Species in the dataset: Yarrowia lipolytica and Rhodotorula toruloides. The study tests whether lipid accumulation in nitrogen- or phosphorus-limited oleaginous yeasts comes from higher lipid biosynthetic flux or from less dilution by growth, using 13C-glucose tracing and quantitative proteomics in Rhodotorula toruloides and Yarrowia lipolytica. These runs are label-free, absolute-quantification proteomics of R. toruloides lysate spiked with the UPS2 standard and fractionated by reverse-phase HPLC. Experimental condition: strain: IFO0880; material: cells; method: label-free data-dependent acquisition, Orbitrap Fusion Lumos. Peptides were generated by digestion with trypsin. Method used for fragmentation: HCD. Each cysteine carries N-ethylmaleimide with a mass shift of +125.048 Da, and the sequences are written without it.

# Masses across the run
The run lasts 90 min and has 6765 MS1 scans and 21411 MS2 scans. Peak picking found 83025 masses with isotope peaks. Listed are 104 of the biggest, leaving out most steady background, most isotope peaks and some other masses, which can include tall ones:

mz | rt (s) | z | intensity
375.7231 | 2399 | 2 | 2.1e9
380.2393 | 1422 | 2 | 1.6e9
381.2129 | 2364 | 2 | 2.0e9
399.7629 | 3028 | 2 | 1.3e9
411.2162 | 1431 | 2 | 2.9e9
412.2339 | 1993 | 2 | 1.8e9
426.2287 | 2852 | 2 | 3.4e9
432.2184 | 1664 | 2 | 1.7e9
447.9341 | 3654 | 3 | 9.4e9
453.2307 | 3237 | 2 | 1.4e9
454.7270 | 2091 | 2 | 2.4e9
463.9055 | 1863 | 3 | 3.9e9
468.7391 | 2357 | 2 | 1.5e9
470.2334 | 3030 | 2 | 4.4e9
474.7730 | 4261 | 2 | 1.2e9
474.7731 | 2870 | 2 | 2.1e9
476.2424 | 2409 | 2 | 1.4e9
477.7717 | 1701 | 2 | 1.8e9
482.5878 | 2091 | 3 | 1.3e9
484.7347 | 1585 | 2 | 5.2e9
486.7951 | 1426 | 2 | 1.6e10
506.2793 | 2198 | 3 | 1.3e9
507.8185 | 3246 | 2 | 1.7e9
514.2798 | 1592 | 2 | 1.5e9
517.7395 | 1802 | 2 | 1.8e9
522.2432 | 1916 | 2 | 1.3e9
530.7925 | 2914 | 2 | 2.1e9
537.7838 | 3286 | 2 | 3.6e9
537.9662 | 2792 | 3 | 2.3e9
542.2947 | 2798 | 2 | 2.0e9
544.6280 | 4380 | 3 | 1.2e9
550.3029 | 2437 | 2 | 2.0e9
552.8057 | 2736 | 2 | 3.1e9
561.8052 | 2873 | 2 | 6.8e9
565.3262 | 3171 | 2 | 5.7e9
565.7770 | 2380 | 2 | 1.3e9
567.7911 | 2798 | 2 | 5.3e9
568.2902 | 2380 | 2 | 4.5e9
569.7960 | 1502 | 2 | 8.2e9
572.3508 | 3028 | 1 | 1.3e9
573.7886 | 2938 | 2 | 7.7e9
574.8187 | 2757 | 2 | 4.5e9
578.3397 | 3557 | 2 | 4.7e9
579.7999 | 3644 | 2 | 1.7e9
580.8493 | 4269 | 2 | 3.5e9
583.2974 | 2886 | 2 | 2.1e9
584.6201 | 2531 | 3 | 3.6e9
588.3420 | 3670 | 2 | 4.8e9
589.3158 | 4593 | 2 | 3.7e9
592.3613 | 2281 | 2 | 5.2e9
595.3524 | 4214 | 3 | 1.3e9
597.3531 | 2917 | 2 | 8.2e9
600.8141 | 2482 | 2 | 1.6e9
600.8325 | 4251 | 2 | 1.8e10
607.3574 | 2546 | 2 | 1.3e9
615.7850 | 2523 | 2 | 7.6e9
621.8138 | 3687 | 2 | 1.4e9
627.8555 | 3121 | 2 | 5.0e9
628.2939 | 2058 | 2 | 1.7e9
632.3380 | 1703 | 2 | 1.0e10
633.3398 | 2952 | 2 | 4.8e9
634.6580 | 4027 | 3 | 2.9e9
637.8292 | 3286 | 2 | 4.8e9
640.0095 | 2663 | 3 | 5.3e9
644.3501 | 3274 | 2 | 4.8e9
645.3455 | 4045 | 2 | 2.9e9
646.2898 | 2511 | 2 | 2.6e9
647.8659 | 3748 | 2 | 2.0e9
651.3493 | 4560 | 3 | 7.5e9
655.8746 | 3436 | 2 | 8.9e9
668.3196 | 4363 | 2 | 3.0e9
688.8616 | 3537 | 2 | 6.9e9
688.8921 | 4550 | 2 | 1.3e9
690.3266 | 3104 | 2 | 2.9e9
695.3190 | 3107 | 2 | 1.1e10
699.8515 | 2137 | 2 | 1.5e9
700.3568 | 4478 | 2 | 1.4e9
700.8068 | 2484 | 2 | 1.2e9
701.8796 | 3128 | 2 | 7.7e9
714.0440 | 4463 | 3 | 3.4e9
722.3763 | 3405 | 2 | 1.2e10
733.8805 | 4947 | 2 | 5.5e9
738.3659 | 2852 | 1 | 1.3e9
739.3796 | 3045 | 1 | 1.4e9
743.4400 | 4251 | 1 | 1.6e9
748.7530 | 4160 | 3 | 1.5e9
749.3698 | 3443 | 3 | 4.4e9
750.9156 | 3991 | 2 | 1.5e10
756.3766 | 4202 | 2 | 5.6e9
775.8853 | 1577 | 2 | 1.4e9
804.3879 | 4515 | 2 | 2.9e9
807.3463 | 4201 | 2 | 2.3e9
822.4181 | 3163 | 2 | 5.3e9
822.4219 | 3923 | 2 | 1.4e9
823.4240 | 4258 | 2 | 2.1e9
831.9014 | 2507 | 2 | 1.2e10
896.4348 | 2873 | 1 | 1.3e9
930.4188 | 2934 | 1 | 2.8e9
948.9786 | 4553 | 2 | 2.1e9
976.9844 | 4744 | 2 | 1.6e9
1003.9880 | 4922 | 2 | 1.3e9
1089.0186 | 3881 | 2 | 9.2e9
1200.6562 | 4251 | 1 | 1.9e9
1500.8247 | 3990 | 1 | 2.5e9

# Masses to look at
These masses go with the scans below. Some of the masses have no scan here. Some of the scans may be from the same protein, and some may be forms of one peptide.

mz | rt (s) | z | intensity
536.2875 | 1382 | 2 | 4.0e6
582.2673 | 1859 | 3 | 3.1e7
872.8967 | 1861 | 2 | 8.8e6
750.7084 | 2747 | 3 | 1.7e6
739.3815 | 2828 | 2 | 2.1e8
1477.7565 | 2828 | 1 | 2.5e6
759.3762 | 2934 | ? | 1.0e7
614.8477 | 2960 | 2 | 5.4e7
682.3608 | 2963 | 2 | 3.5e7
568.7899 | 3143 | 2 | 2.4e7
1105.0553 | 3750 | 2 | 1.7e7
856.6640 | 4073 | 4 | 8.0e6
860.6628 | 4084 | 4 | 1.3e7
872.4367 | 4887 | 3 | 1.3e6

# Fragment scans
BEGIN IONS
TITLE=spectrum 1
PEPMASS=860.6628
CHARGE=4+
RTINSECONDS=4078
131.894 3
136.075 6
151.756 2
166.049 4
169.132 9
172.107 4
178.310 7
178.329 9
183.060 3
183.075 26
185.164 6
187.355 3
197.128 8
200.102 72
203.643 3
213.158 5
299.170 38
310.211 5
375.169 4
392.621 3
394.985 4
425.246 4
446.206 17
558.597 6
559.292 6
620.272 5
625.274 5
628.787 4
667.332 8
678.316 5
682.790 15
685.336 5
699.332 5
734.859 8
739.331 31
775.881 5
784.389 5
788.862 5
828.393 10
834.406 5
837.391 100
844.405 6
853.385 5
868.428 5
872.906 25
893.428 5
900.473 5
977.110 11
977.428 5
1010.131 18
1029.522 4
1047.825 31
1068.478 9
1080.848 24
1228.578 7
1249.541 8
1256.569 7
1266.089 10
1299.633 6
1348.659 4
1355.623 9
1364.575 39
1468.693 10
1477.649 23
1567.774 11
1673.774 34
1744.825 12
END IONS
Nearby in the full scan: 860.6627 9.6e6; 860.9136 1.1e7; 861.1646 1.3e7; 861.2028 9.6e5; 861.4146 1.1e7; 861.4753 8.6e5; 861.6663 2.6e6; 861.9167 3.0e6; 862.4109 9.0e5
Ranking:
1) AQVIVM[Oxidation]NHPGQIGNGYAPVLDCH[Oxidation]TAHIACK: moderate
2) AQVIVMNH[Oxidation]PGQIGNGYAPVLDCH[Oxidation]TAHIACK: very weak
Localization is not certain.
Peak labels (top candidate): 375.169 [y(2)]; 446.206 [y(3)]; 559.292 [y(4)]; 868.428 [y(7)]; 1249.541 [y(9)]; 625.274 [y(9)(2+)]; 1364.575 [y(10)]; 682.790 [y(10)(2+)]; 1477.649 [y(11)]; 739.331 [y(11)(2+)]; 788.862 [y(12)(2+)]; 1673.774 [y(13)]; 837.391 [y(13)(2+)]; 558.597 [y(13)(3+)]; 1744.825 [y(14)]; 872.906 [y(14)(2+)]; 1068.478 [y(18)(2+)]; 1266.089 [y(22)(2+)]; 844.405 [y(22)(3+)]; 977.110 [y(25)(3+)]; 1010.131 [y(26)(3+)]; 1047.825 [y(27)(3+)]; 1080.848 [y(28)(3+)]; 200.102 [b(2)]; 299.170 [b(3)]; 828.393 [y(13)-H2O(2+)]; 183.075 [b(2)-NH3]; 1029.522 [b(20)-H2O(2+)]; 172.107 [a(2)]; 169.132 [internal-PV-CO]; 185.164 [internal-VI-CO]; 197.128 [internal-PV]; 213.158 [internal-VI]; 310.211 [internal-PVL]; 136.075 [imm Y]

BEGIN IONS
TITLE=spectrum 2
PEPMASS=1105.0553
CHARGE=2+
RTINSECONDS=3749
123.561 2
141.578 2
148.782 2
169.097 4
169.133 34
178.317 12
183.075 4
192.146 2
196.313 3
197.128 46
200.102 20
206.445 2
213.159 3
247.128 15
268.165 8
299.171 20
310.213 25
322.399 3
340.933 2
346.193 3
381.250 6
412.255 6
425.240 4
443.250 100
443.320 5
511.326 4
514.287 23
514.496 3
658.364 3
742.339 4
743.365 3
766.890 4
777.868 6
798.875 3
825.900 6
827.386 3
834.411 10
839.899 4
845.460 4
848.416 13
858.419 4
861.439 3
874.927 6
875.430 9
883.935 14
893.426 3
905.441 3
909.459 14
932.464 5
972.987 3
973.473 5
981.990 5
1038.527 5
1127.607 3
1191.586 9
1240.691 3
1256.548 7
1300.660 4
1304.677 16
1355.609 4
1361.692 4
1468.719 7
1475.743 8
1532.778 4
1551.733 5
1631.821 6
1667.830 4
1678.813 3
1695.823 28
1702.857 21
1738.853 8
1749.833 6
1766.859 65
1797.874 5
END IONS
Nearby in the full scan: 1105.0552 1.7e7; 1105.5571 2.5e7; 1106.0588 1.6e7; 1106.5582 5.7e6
Ranking:
1) AQVIVM[Oxidation]NHPGQIGNGYAPVLD: very strong
Peak labels: 247.128 [y(2)]; 346.193 [y(3)]; 443.250 [y(4)]; 514.287 [y(5)]; 848.416 [y(8)]; 905.441 [y(9)]; 1300.660 [y(13)]; 1551.733 [y(15)]; 1797.874 [y(17)]; 200.102 [b(2)]; 299.171 [b(3)]; 412.255 [b(4)]; 511.326 [b(5)]; 658.364 [b(6)]; 909.459 [b(8)]; 1191.586 [b(11)]; 1304.677 [b(12)]; 1361.692 [b(13)]; 1475.743 [b(14)]; 1532.778 [b(15)]; 766.890 [b(15)(2+)]; 1695.823 [b(16)]; 1766.859 [b(17)]; 883.935 [b(17)(2+)]; 932.464 [b(18)(2+)]; 981.990 [b(19)(2+)]; 1038.527 [b(20)(2+)]; 425.240 [y(4)-H2O]; 183.075 [b(2)-NH3]; 845.460 [b(8)-CH4SO]; 1631.821 [b(16)-CH4SO]; 1678.813 [b(16)-NH3]; 839.899 [b(16)-NH3(2+)]; 1702.857 [b(17)-CH4SO]; 1749.833 [b(17)-NH3]; 874.927 [b(17)-H2O(2+)]; 875.430 [b(17)-NH3(2+)]; 972.987 [b(19)-H2O(2+)]; 973.473 [b(19)-NH3(2+)]; 1667.830 [a(16)]; 169.097 [internal-AP]; 169.133 [internal-PV-CO]; 197.128 [internal-PV]; 213.159 [internal-VI]; 268.165 [internal-APV]; 310.213 [internal-PVL]; 381.250 [internal-APVL]

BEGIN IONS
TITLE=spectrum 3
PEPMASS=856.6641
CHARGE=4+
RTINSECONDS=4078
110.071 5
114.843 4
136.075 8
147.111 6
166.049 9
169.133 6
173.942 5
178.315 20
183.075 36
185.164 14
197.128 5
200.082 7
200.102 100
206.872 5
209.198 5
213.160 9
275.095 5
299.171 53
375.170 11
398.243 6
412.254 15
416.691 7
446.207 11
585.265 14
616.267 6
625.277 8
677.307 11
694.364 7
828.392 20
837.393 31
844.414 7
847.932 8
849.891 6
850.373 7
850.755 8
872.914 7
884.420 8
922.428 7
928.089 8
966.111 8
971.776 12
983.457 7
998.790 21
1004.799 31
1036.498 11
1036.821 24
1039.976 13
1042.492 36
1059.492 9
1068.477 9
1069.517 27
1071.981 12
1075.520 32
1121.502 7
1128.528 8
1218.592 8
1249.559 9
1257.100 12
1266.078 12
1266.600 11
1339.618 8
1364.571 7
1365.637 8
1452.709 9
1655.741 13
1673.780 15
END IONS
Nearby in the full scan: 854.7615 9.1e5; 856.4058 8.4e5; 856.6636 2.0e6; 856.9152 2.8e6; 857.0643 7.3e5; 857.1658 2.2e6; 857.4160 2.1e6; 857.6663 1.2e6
Compared with scan 2, the neutral mass is about 1214.53 Da heavier. Shared peaks include that scan's b(2), b(3) and b(4).
Ranking:
1) AQVIVMNHPGQIGNGYAPVLDCHTAH[Oxidation]IACK: moderate
2) AQVIVMNHPGQIGNGYAPVLDCH[Oxidation]TAHIACK: very weak
Localization is not certain.
Peak labels (top candidate): 147.111 [y(1)]; 375.170 [y(2)]; 446.207 [y(3)]; 884.420 [y(7)]; 1249.559 [y(9)]; 625.277 [y(9)(2+)]; 1364.571 [y(10)]; 1673.780 [y(13)]; 837.393 [y(13)(2+)]; 872.914 [y(14)(2+)]; 1039.976 [y(17)(2+)]; 1068.477 [y(18)(2+)]; 1266.078 [y(22)(2+)]; 928.089 [y(24)(3+)]; 971.776 [y(25)(3+)]; 1004.799 [y(26)(3+)]; 1042.492 [y(27)(3+)]; 1075.520 [y(28)(3+)]; 200.102 [b(2)]; 299.171 [b(3)]; 412.254 [b(4)]; 616.267 [y(9)-H2O(2+)]; 1655.741 [y(13)-H2O]; 828.392 [y(13)-H2O(2+)]; 1059.492 [y(18)-H2O(2+)]; 1257.100 [y(22)-H2O(2+)]; 183.075 [b(2)-NH3]; 169.133 [internal-PV-CO]; 185.164 [internal-VI-CO]; 197.128 [internal-PV]; 213.160 [internal-VI]; 110.071 [imm H]; 136.075 [imm Y]

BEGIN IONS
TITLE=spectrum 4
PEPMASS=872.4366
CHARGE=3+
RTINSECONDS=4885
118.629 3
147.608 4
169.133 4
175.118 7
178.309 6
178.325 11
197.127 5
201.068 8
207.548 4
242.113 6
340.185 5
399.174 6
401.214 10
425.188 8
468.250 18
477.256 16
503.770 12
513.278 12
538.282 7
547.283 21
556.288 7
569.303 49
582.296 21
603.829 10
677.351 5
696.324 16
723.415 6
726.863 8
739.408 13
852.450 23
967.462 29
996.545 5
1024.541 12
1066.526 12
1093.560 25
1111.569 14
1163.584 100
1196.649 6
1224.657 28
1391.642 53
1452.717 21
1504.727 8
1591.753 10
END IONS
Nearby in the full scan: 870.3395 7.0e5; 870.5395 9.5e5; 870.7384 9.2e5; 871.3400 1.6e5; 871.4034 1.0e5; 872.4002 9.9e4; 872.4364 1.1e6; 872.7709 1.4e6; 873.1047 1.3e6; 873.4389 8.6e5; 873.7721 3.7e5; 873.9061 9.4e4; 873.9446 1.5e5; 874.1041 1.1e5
Ranking:
1) SRPTAPLETASLCPVCGLPAPER: very strong
Peak labels: 175.118 [y(1)]; 401.214 [y(3)]; 569.303 [y(5)]; 739.408 [y(7)]; 967.462 [y(8)]; 1066.526 [y(9)]; 1163.584 [y(10)]; 582.296 [y(10)(2+)]; 1391.642 [y(11)]; 696.324 [y(11)(2+)]; 1504.727 [y(12)]; 1591.753 [y(13)]; 513.278 [b(5)]; 723.415 [b(7)]; 852.450 [b(8)]; 477.256 [b(9)(2+)]; 1024.541 [b(10)]; 1111.569 [b(11)]; 556.288 [b(11)(2+)]; 1224.657 [b(12)]; 1452.717 [b(13)]; 726.863 [b(13)(2+)]; 468.250 [b(9)-H2O(2+)]; 503.770 [b(10)-H2O(2+)]; 1093.560 [b(11)-H2O]; 547.283 [b(11)-H2O(2+)]; 603.829 [b(12)-H2O(2+)]; 996.545 [a(10)]; 169.133 [internal-PV-CO]; 197.127 [internal-PV]; 340.185 [internal-PLE]

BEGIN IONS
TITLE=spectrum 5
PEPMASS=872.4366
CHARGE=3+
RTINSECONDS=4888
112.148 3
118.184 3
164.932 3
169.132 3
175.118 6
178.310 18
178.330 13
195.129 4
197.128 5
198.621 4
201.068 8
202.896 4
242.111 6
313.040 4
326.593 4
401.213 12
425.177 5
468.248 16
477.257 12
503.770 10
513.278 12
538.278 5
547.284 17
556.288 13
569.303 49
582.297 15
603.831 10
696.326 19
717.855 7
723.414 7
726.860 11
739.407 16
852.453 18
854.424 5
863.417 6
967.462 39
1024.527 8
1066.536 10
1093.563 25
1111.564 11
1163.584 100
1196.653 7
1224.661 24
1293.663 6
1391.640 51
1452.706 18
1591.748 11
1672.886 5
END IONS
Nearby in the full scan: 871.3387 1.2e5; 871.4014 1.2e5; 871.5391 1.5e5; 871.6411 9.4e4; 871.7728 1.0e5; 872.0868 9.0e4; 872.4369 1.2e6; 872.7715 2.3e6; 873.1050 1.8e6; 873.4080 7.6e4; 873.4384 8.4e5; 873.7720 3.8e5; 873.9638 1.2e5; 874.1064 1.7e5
Same precursor as scan 4 and at about the same time. Shared peaks include scan 4's y(7), y(8), y(9), y(10), y(10)(2+), y(11), y(11)(2+) and y(13).
Ranking:
1) SRPTAPLETASLCPVCGLPAPER: very strong
Peak labels: 175.118 [y(1)]; 401.213 [y(3)]; 569.303 [y(5)]; 739.407 [y(7)]; 967.462 [y(8)]; 1066.536 [y(9)]; 1163.584 [y(10)]; 582.297 [y(10)(2+)]; 1391.640 [y(11)]; 696.326 [y(11)(2+)]; 1591.748 [y(13)]; 513.278 [b(5)]; 723.414 [b(7)]; 852.453 [b(8)]; 477.257 [b(9)(2+)]; 1024.527 [b(10)]; 1111.564 [b(11)]; 556.288 [b(11)(2+)]; 1224.661 [b(12)]; 1452.706 [b(13)]; 726.860 [b(13)(2+)]; 468.248 [b(9)-H2O(2+)]; 503.770 [b(10)-H2O(2+)]; 1093.563 [b(11)-H2O]; 547.284 [b(11)-H2O(2+)]; 603.831 [b(12)-H2O(2+)]; 717.855 [b(13)-H2O(2+)]; 1196.653 [a(12)]; 169.132 [internal-PV-CO]; 197.128 [internal-PV]

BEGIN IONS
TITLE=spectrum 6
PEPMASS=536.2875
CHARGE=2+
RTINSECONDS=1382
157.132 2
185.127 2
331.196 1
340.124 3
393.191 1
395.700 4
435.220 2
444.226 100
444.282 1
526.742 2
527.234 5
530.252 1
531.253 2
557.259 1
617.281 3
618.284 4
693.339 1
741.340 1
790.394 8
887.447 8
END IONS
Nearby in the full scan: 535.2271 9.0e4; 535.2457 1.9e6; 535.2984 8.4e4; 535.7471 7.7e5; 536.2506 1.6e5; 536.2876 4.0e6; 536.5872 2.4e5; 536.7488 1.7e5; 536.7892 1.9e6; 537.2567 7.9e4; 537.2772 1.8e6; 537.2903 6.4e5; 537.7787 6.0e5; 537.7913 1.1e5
Ranking:
1) LAPPSSSTPSK: strong
Peak labels: 331.196 [y(3)]; 693.339 [y(7)]; 790.394 [y(8)]; 395.700 [y(8)(2+)]; 887.447 [y(9)]; 444.226 [y(9)(2+)]; 185.127 [b(2)]; 435.220 [y(9)-H2O(2+)]; 157.132 [a(2)]; 557.259 [internal-PPSSST]

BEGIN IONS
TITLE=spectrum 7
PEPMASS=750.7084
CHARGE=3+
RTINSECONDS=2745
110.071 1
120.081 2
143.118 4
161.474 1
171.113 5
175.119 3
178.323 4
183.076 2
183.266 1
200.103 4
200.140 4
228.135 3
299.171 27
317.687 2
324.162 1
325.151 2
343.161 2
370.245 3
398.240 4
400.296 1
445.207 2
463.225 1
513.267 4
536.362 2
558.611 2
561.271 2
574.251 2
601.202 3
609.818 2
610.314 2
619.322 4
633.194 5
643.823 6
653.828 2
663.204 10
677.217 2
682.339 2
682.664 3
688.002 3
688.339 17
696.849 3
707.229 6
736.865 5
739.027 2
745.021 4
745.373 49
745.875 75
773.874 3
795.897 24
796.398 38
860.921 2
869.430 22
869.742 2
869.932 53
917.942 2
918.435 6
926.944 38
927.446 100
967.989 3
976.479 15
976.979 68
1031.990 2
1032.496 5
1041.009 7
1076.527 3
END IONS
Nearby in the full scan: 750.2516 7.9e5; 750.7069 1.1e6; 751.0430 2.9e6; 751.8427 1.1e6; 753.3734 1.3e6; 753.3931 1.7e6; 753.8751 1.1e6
Ranking:
1) VAQVDFTPSSPTASSRPPSYR: very strong
Peak labels: 175.119 [y(1)]; 619.322 [y(5)]; 609.818 [y(11)(2+)]; 696.849 [y(13)(2+)]; 745.373 [y(14)(2+)]; 795.897 [y(15)(2+)]; 869.430 [y(16)(2+)]; 926.944 [y(17)(2+)]; 976.479 [y(18)(2+)]; 171.113 [b(2)]; 299.171 [b(3)]; 398.240 [b(4)]; 513.267 [b(5)]; 1032.496 [b(10)]; 688.339 [y(13)-NH3(2+)]; 736.865 [y(14)-NH3(2+)]; 860.921 [y(16)-NH3(2+)]; 917.942 [y(17)-H2O(2+)]; 918.435 [y(17)-NH3(2+)]; 1031.990 [y(19)-NH3(2+)]; 143.118 [a(2)]; 370.245 [a(4)]; 200.103 [internal-AQ]; 200.140 [internal-QV-CO]; 228.135 [internal-QV]; 343.161 [internal-QVD]; 445.207 [internal-PPSY]; 120.081 [imm F]; 610.314 [y(11)(2+)+i]; 745.875 [y(14)(2+)+i]; 796.398 [y(15)(2+)+i]

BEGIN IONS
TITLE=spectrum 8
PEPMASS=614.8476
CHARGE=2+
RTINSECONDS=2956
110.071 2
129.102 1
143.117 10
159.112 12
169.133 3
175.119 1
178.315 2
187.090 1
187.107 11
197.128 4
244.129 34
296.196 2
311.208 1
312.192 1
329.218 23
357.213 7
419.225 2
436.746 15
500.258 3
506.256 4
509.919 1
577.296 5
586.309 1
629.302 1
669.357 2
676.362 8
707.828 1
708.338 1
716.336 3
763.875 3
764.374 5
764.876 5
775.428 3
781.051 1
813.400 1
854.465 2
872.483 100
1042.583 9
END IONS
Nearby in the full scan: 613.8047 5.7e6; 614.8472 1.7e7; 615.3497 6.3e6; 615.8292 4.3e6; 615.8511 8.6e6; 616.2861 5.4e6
Ranking:
1) SVGIPVVASSGAGK: very strong
Peak labels: 419.225 [y(5)]; 506.256 [y(6)]; 577.296 [y(7)]; 676.362 [y(8)]; 775.428 [y(9)]; 872.483 [y(10)]; 436.746 [y(10)(2+)]; 1042.583 [y(12)]; 187.107 [b(2)]; 244.129 [b(3)]; 357.213 [b(4)]; 129.102 [y(1)-H2O]; 854.465 [y(10)-H2O]; 159.112 [a(2)]; 329.218 [a(4)]; 169.133 [internal-PV-CO]; 197.128 [internal-PV]; 296.196 [internal-PVV]

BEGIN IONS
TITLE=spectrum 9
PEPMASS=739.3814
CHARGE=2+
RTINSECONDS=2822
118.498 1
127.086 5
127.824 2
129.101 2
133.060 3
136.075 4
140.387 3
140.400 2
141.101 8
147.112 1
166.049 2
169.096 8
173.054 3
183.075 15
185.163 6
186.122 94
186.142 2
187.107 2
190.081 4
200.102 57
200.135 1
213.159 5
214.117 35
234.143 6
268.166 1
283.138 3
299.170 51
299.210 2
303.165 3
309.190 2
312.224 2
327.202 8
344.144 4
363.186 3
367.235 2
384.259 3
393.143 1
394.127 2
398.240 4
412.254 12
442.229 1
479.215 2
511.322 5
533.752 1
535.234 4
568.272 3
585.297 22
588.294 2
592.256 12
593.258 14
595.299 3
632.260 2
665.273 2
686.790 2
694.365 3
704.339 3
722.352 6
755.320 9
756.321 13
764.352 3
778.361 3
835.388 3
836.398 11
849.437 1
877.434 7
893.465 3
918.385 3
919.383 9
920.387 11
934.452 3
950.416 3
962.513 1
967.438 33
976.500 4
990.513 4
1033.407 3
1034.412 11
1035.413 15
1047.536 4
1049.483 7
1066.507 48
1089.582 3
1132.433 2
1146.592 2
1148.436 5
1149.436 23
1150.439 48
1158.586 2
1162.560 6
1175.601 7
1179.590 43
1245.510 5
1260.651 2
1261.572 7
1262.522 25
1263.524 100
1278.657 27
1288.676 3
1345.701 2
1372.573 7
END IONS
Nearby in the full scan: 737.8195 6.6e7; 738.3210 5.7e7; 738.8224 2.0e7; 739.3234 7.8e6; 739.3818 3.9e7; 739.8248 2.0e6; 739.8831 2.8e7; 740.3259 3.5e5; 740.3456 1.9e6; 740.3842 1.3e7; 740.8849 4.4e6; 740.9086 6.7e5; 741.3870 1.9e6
Compared with scan 2, the neutral mass is about 731.35 Da lighter. Recurring here: scan 2's b(2), b(3), b(4) and b(5). Shifted by that mass: scan 2's y(17) to 1066.507 (y(10) here).
Ranking:
1) AQVIVMNHPGQIGN: very strong
Peak labels: 133.060 [y(1)]; 190.081 [y(2)]; 303.165 [y(3)]; 585.297 [y(6)]; 722.352 [y(7)]; 836.398 [y(8)]; 967.438 [y(9)]; 1066.507 [y(10)]; 533.752 [y(10)(2+)]; 1179.590 [y(11)]; 1278.657 [y(12)]; 200.102 [b(2)]; 299.170 [b(3)]; 412.254 [b(4)]; 511.322 [b(5)]; 893.465 [b(8)]; 990.513 [b(9)]; 1047.536 [b(10)]; 1175.601 [b(11)]; 1288.676 [b(12)]; 1345.701 [b(13)]; 173.054 [y(2)-NH3]; 568.272 [y(6)-NH3]; 950.416 [y(9)-NH3]; 1049.483 [y(10)-NH3]; 1162.560 [y(11)-NH3]; 183.075 [b(2)-NH3]; 384.259 [a(4)]; 962.513 [a(9)]; 283.138 [internal-PGQ]

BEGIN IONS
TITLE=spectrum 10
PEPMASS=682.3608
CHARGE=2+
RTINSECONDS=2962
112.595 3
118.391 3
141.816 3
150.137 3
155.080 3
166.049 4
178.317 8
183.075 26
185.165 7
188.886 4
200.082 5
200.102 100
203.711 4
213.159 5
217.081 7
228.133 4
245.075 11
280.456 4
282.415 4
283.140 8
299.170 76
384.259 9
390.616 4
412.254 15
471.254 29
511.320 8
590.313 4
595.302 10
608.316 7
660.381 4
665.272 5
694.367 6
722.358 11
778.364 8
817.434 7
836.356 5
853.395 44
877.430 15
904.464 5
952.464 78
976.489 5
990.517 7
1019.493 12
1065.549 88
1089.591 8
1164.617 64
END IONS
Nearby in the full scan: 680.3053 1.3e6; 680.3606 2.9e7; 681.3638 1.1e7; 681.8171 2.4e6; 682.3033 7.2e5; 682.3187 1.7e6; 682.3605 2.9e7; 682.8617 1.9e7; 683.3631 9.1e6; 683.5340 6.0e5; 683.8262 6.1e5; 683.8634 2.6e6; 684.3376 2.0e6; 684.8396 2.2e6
Against scan 9, the neutral mass is about 114.04 Da lighter. Shared peaks include scan 9's b(2), b(3), b(4), b(5) and b(9). Moved by the same mass: scan 9's y(6) to 471.254 (y(5) here), y(7) to 608.316 (y(6) here), y(8) to 722.358 (y(7) here), y(9) to 853.395 (y(8) here), y(10) to 952.464 (y(9) here).
Ranking:
1) AQVIVMNHPGQIG: very strong
Peak labels: 471.254 [y(5)]; 608.316 [y(6)]; 722.358 [y(7)]; 853.395 [y(8)]; 952.464 [y(9)]; 1065.549 [y(10)]; 1164.617 [y(11)]; 200.102 [b(2)]; 299.170 [b(3)]; 412.254 [b(4)]; 511.320 [b(5)]; 990.517 [b(9)]; 183.075 [b(2)-NH3]; 384.259 [a(4)]; 155.080 [internal-PG]; 185.165 [internal-VI-CO]; 213.159 [internal-VI]; 228.133 [internal-QV]; 283.140 [internal-PGQ]

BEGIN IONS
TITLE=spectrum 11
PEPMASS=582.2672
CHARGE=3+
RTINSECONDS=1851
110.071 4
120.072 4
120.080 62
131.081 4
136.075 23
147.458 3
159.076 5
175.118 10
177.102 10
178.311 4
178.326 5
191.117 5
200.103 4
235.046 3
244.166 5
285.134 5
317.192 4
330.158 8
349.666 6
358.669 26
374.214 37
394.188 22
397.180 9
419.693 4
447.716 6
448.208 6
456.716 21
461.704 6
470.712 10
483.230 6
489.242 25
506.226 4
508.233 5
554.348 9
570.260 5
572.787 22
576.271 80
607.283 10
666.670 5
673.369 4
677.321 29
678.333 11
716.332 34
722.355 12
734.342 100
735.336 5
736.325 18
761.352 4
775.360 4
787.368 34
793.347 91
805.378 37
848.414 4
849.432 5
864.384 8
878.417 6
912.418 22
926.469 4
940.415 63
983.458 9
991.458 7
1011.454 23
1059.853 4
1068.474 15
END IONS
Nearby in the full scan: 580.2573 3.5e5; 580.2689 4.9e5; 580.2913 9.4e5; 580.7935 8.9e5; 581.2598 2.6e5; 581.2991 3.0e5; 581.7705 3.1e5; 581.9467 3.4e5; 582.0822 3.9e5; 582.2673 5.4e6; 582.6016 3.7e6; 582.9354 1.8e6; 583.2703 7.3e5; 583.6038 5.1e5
Ranking:
1) GRETYEGFAGTSDGAAR: very strong
Peak labels: 175.118 [y(1)]; 317.192 [y(3)]; 374.214 [y(4)]; 489.242 [y(5)]; 576.271 [y(6)]; 677.321 [y(7)]; 734.342 [y(8)]; 805.378 [y(9)]; 607.283 [b(5)]; 736.325 [b(6)]; 793.347 [b(7)]; 397.180 [b(7)(2+)]; 940.415 [b(8)]; 470.712 [b(8)(2+)]; 1011.454 [b(9)]; 506.226 [b(9)(2+)]; 1068.474 [b(10)]; 330.158 [y(7)-H2O(2+)]; 716.332 [y(8)-H2O]; 358.669 [y(8)-H2O(2+)]; 787.368 [y(9)-H2O]; 394.188 [y(9)-H2O(2+)]; 991.458 [y(11)-H2O]; 461.704 [b(8)-H2O(2+)]; 912.418 [a(8)]; 983.458 [a(9)]; 131.081 [internal-GT-CO]; 159.076 [internal-GT]; 200.103 [internal-GAA]; 120.080 [imm F]; 136.075 [imm Y]

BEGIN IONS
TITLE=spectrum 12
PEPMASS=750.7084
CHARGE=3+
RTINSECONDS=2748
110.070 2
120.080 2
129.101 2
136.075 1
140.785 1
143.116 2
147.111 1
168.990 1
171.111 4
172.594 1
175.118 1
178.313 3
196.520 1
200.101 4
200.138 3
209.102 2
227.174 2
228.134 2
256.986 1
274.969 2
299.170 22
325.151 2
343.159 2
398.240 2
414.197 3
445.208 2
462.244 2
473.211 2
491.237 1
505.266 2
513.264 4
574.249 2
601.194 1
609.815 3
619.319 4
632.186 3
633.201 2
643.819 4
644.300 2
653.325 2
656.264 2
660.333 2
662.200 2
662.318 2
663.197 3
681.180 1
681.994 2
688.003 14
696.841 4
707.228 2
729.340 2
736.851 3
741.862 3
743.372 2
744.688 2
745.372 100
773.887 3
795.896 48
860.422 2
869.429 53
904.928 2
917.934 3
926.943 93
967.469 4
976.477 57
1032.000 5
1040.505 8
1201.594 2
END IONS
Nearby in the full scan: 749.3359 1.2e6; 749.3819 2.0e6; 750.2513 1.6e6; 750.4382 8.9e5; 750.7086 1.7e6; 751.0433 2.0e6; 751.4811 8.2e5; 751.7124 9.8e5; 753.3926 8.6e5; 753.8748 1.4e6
Same precursor as scan 7 and at about the same time. Recurring here: scan 7's y(5), y(11)(2+), y(13)(2+), y(14)(2+), y(15)(2+), y(16)(2+), y(17)(2+) and y(18)(2+).
Ranking:
1) VAQVDFTPSSPTASSRPPSYR: very strong
Peak labels: 175.118 [y(1)]; 619.319 [y(5)]; 609.815 [y(11)(2+)]; 653.325 [y(12)(2+)]; 696.841 [y(13)(2+)]; 745.372 [y(14)(2+)]; 795.896 [y(15)(2+)]; 869.429 [y(16)(2+)]; 926.943 [y(17)(2+)]; 976.477 [y(18)(2+)]; 1040.505 [y(19)(2+)]; 171.111 [b(2)]; 299.170 [b(3)]; 398.240 [b(4)]; 513.264 [b(5)]; 660.333 [b(6)]; 1201.594 [y(11)-NH3]; 736.851 [y(14)-NH3(2+)]; 860.422 [y(16)-H2O(2+)]; 917.934 [y(17)-H2O(2+)]; 967.469 [y(18)-H2O(2+)]; 1032.000 [y(19)-NH3(2+)]; 743.372 [b(7)-H2O]; 143.116 [a(2)]; 200.101 [internal-AQ]; 200.138 [internal-QV-CO]; 228.134 [internal-QV]; 343.159 [internal-QVD]; 414.197 [internal-AQVD]; 445.208 [internal-PPSY]; 120.080 [imm F]; 136.075 [imm Y]

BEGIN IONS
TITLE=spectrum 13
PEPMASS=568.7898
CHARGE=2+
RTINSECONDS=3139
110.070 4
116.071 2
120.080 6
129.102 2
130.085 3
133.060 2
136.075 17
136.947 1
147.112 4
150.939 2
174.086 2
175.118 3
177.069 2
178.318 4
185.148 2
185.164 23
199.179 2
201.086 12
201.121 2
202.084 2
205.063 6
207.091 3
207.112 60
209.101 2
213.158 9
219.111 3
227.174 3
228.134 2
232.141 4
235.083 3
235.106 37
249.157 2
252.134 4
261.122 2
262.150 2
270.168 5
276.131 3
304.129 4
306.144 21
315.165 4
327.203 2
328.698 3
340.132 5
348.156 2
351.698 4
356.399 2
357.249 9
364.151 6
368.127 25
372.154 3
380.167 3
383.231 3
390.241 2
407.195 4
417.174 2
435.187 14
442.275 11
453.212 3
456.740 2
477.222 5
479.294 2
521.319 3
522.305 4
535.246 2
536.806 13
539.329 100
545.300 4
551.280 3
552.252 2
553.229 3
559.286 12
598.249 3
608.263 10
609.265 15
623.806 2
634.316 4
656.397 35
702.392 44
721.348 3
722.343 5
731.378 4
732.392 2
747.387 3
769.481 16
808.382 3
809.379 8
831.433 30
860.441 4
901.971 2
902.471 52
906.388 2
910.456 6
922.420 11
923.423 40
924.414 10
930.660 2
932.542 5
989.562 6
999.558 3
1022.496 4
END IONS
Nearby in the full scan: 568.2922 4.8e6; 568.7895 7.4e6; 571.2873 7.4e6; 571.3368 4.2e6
Ranking:
1) SFAEYPPLGR: very strong
Peak labels: 175.118 [y(1)]; 232.141 [y(2)]; 442.275 [y(4)]; 539.329 [y(5)]; 270.168 [y(5)(2+)]; 702.392 [y(6)]; 351.698 [y(6)(2+)]; 831.433 [y(7)]; 902.471 [y(8)]; 235.106 [b(2)]; 306.144 [b(3)]; 435.187 [b(4)]; 598.249 [b(5)]; 522.305 [y(5)-NH3]; 417.174 [b(4)-H2O]; 207.112 [a(2)]; 201.086 [internal-AE]; 219.111 [internal-FA]; 261.122 [internal-YP]; 348.156 [internal-FAE]; 364.151 [internal-AEY]; 120.080 [imm F]; 136.075 [imm Y]

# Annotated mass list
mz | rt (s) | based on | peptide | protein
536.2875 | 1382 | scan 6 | LAPPSSSTPSK | Proteophosphoglycan ppg4 (A0A0K3CK00)
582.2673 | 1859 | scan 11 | GRETYEGFAGTSDGAAR | FGENESH: predicted gene_14.8 protein (A0A0K3CPG8)
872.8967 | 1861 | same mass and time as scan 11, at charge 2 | GRETYEGFAGTSDGAAR | FGENESH: predicted gene_14.8 protein (A0A0K3CPG8)
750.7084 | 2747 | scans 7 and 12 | VAQVDFTPSSPTASSRPPSYR | Proteophosphoglycan ppg4 (A0A0K3CK00)
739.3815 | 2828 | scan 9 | AQVIVMNHPGQIGN | Elongation factor 1-alpha (A0A2T0AH02)
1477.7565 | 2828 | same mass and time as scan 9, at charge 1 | AQVIVMNHPGQIGN | Elongation factor 1-alpha (A0A2T0AH02)
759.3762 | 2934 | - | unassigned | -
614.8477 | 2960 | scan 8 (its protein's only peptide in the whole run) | SVGIPVVASSGAGK | Imidazole glycerol phosphate synthase hisHF (A0A0K3C7J2) (rests on one peptide)
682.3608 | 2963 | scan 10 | AQVIVMNHPGQIG | Elongation factor 1-alpha (A0A2T0AH02)
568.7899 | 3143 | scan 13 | SFAEYPPLGR | Elongation factor 1-alpha (A0A2T0AH02)
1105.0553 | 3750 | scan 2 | AQVIVM[Oxidation]NHPGQIGNGYAPVLD | Elongation factor 1-alpha (A0A2T0AH02)
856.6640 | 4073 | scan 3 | AQVIVMNHPGQIGNGYAPVLDCHTAH[Oxidation]IACK (uncertain) | Elongation factor 1-alpha (A0A2T0AH02), if the peptide is right
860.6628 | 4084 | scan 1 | AQVIVM[Oxidation]NHPGQIGNGYAPVLDCH[Oxidation]TAHIACK (uncertain) | Elongation factor 1-alpha (A0A2T0AH02), if the peptide is right
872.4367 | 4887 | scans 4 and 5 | SRPTAPLETASLCPVCGLPAPER | FGENESH: predicted gene_14.8 protein (A0A0K3CPG8)

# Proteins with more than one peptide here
- Scans 2, 9, 10 and 13: 4 peptides of Elongation factor 1-alpha (AAT19DRAFT_12693, A0A2T0AH02). These scans cover residues 340-360 and 412-421 of its 461 residues. Scans 1 and 3 may belong here too.
- Scans 4, 5 and 11: 2 peptides of FGENESH: predicted gene_14.8 protein (FGENESH: predicted gene_14.8, A0A0K3CPG8). These scans cover residues 34-50 and 392-414 of its 578 residues.
- Scans 6, 7 and 12: 2 peptides of Proteophosphoglycan ppg4 (FGENESH: predicted gene_12.35, A0A0K3CK00). These scans cover residues 4-14 and 369-389 of its 449 residues.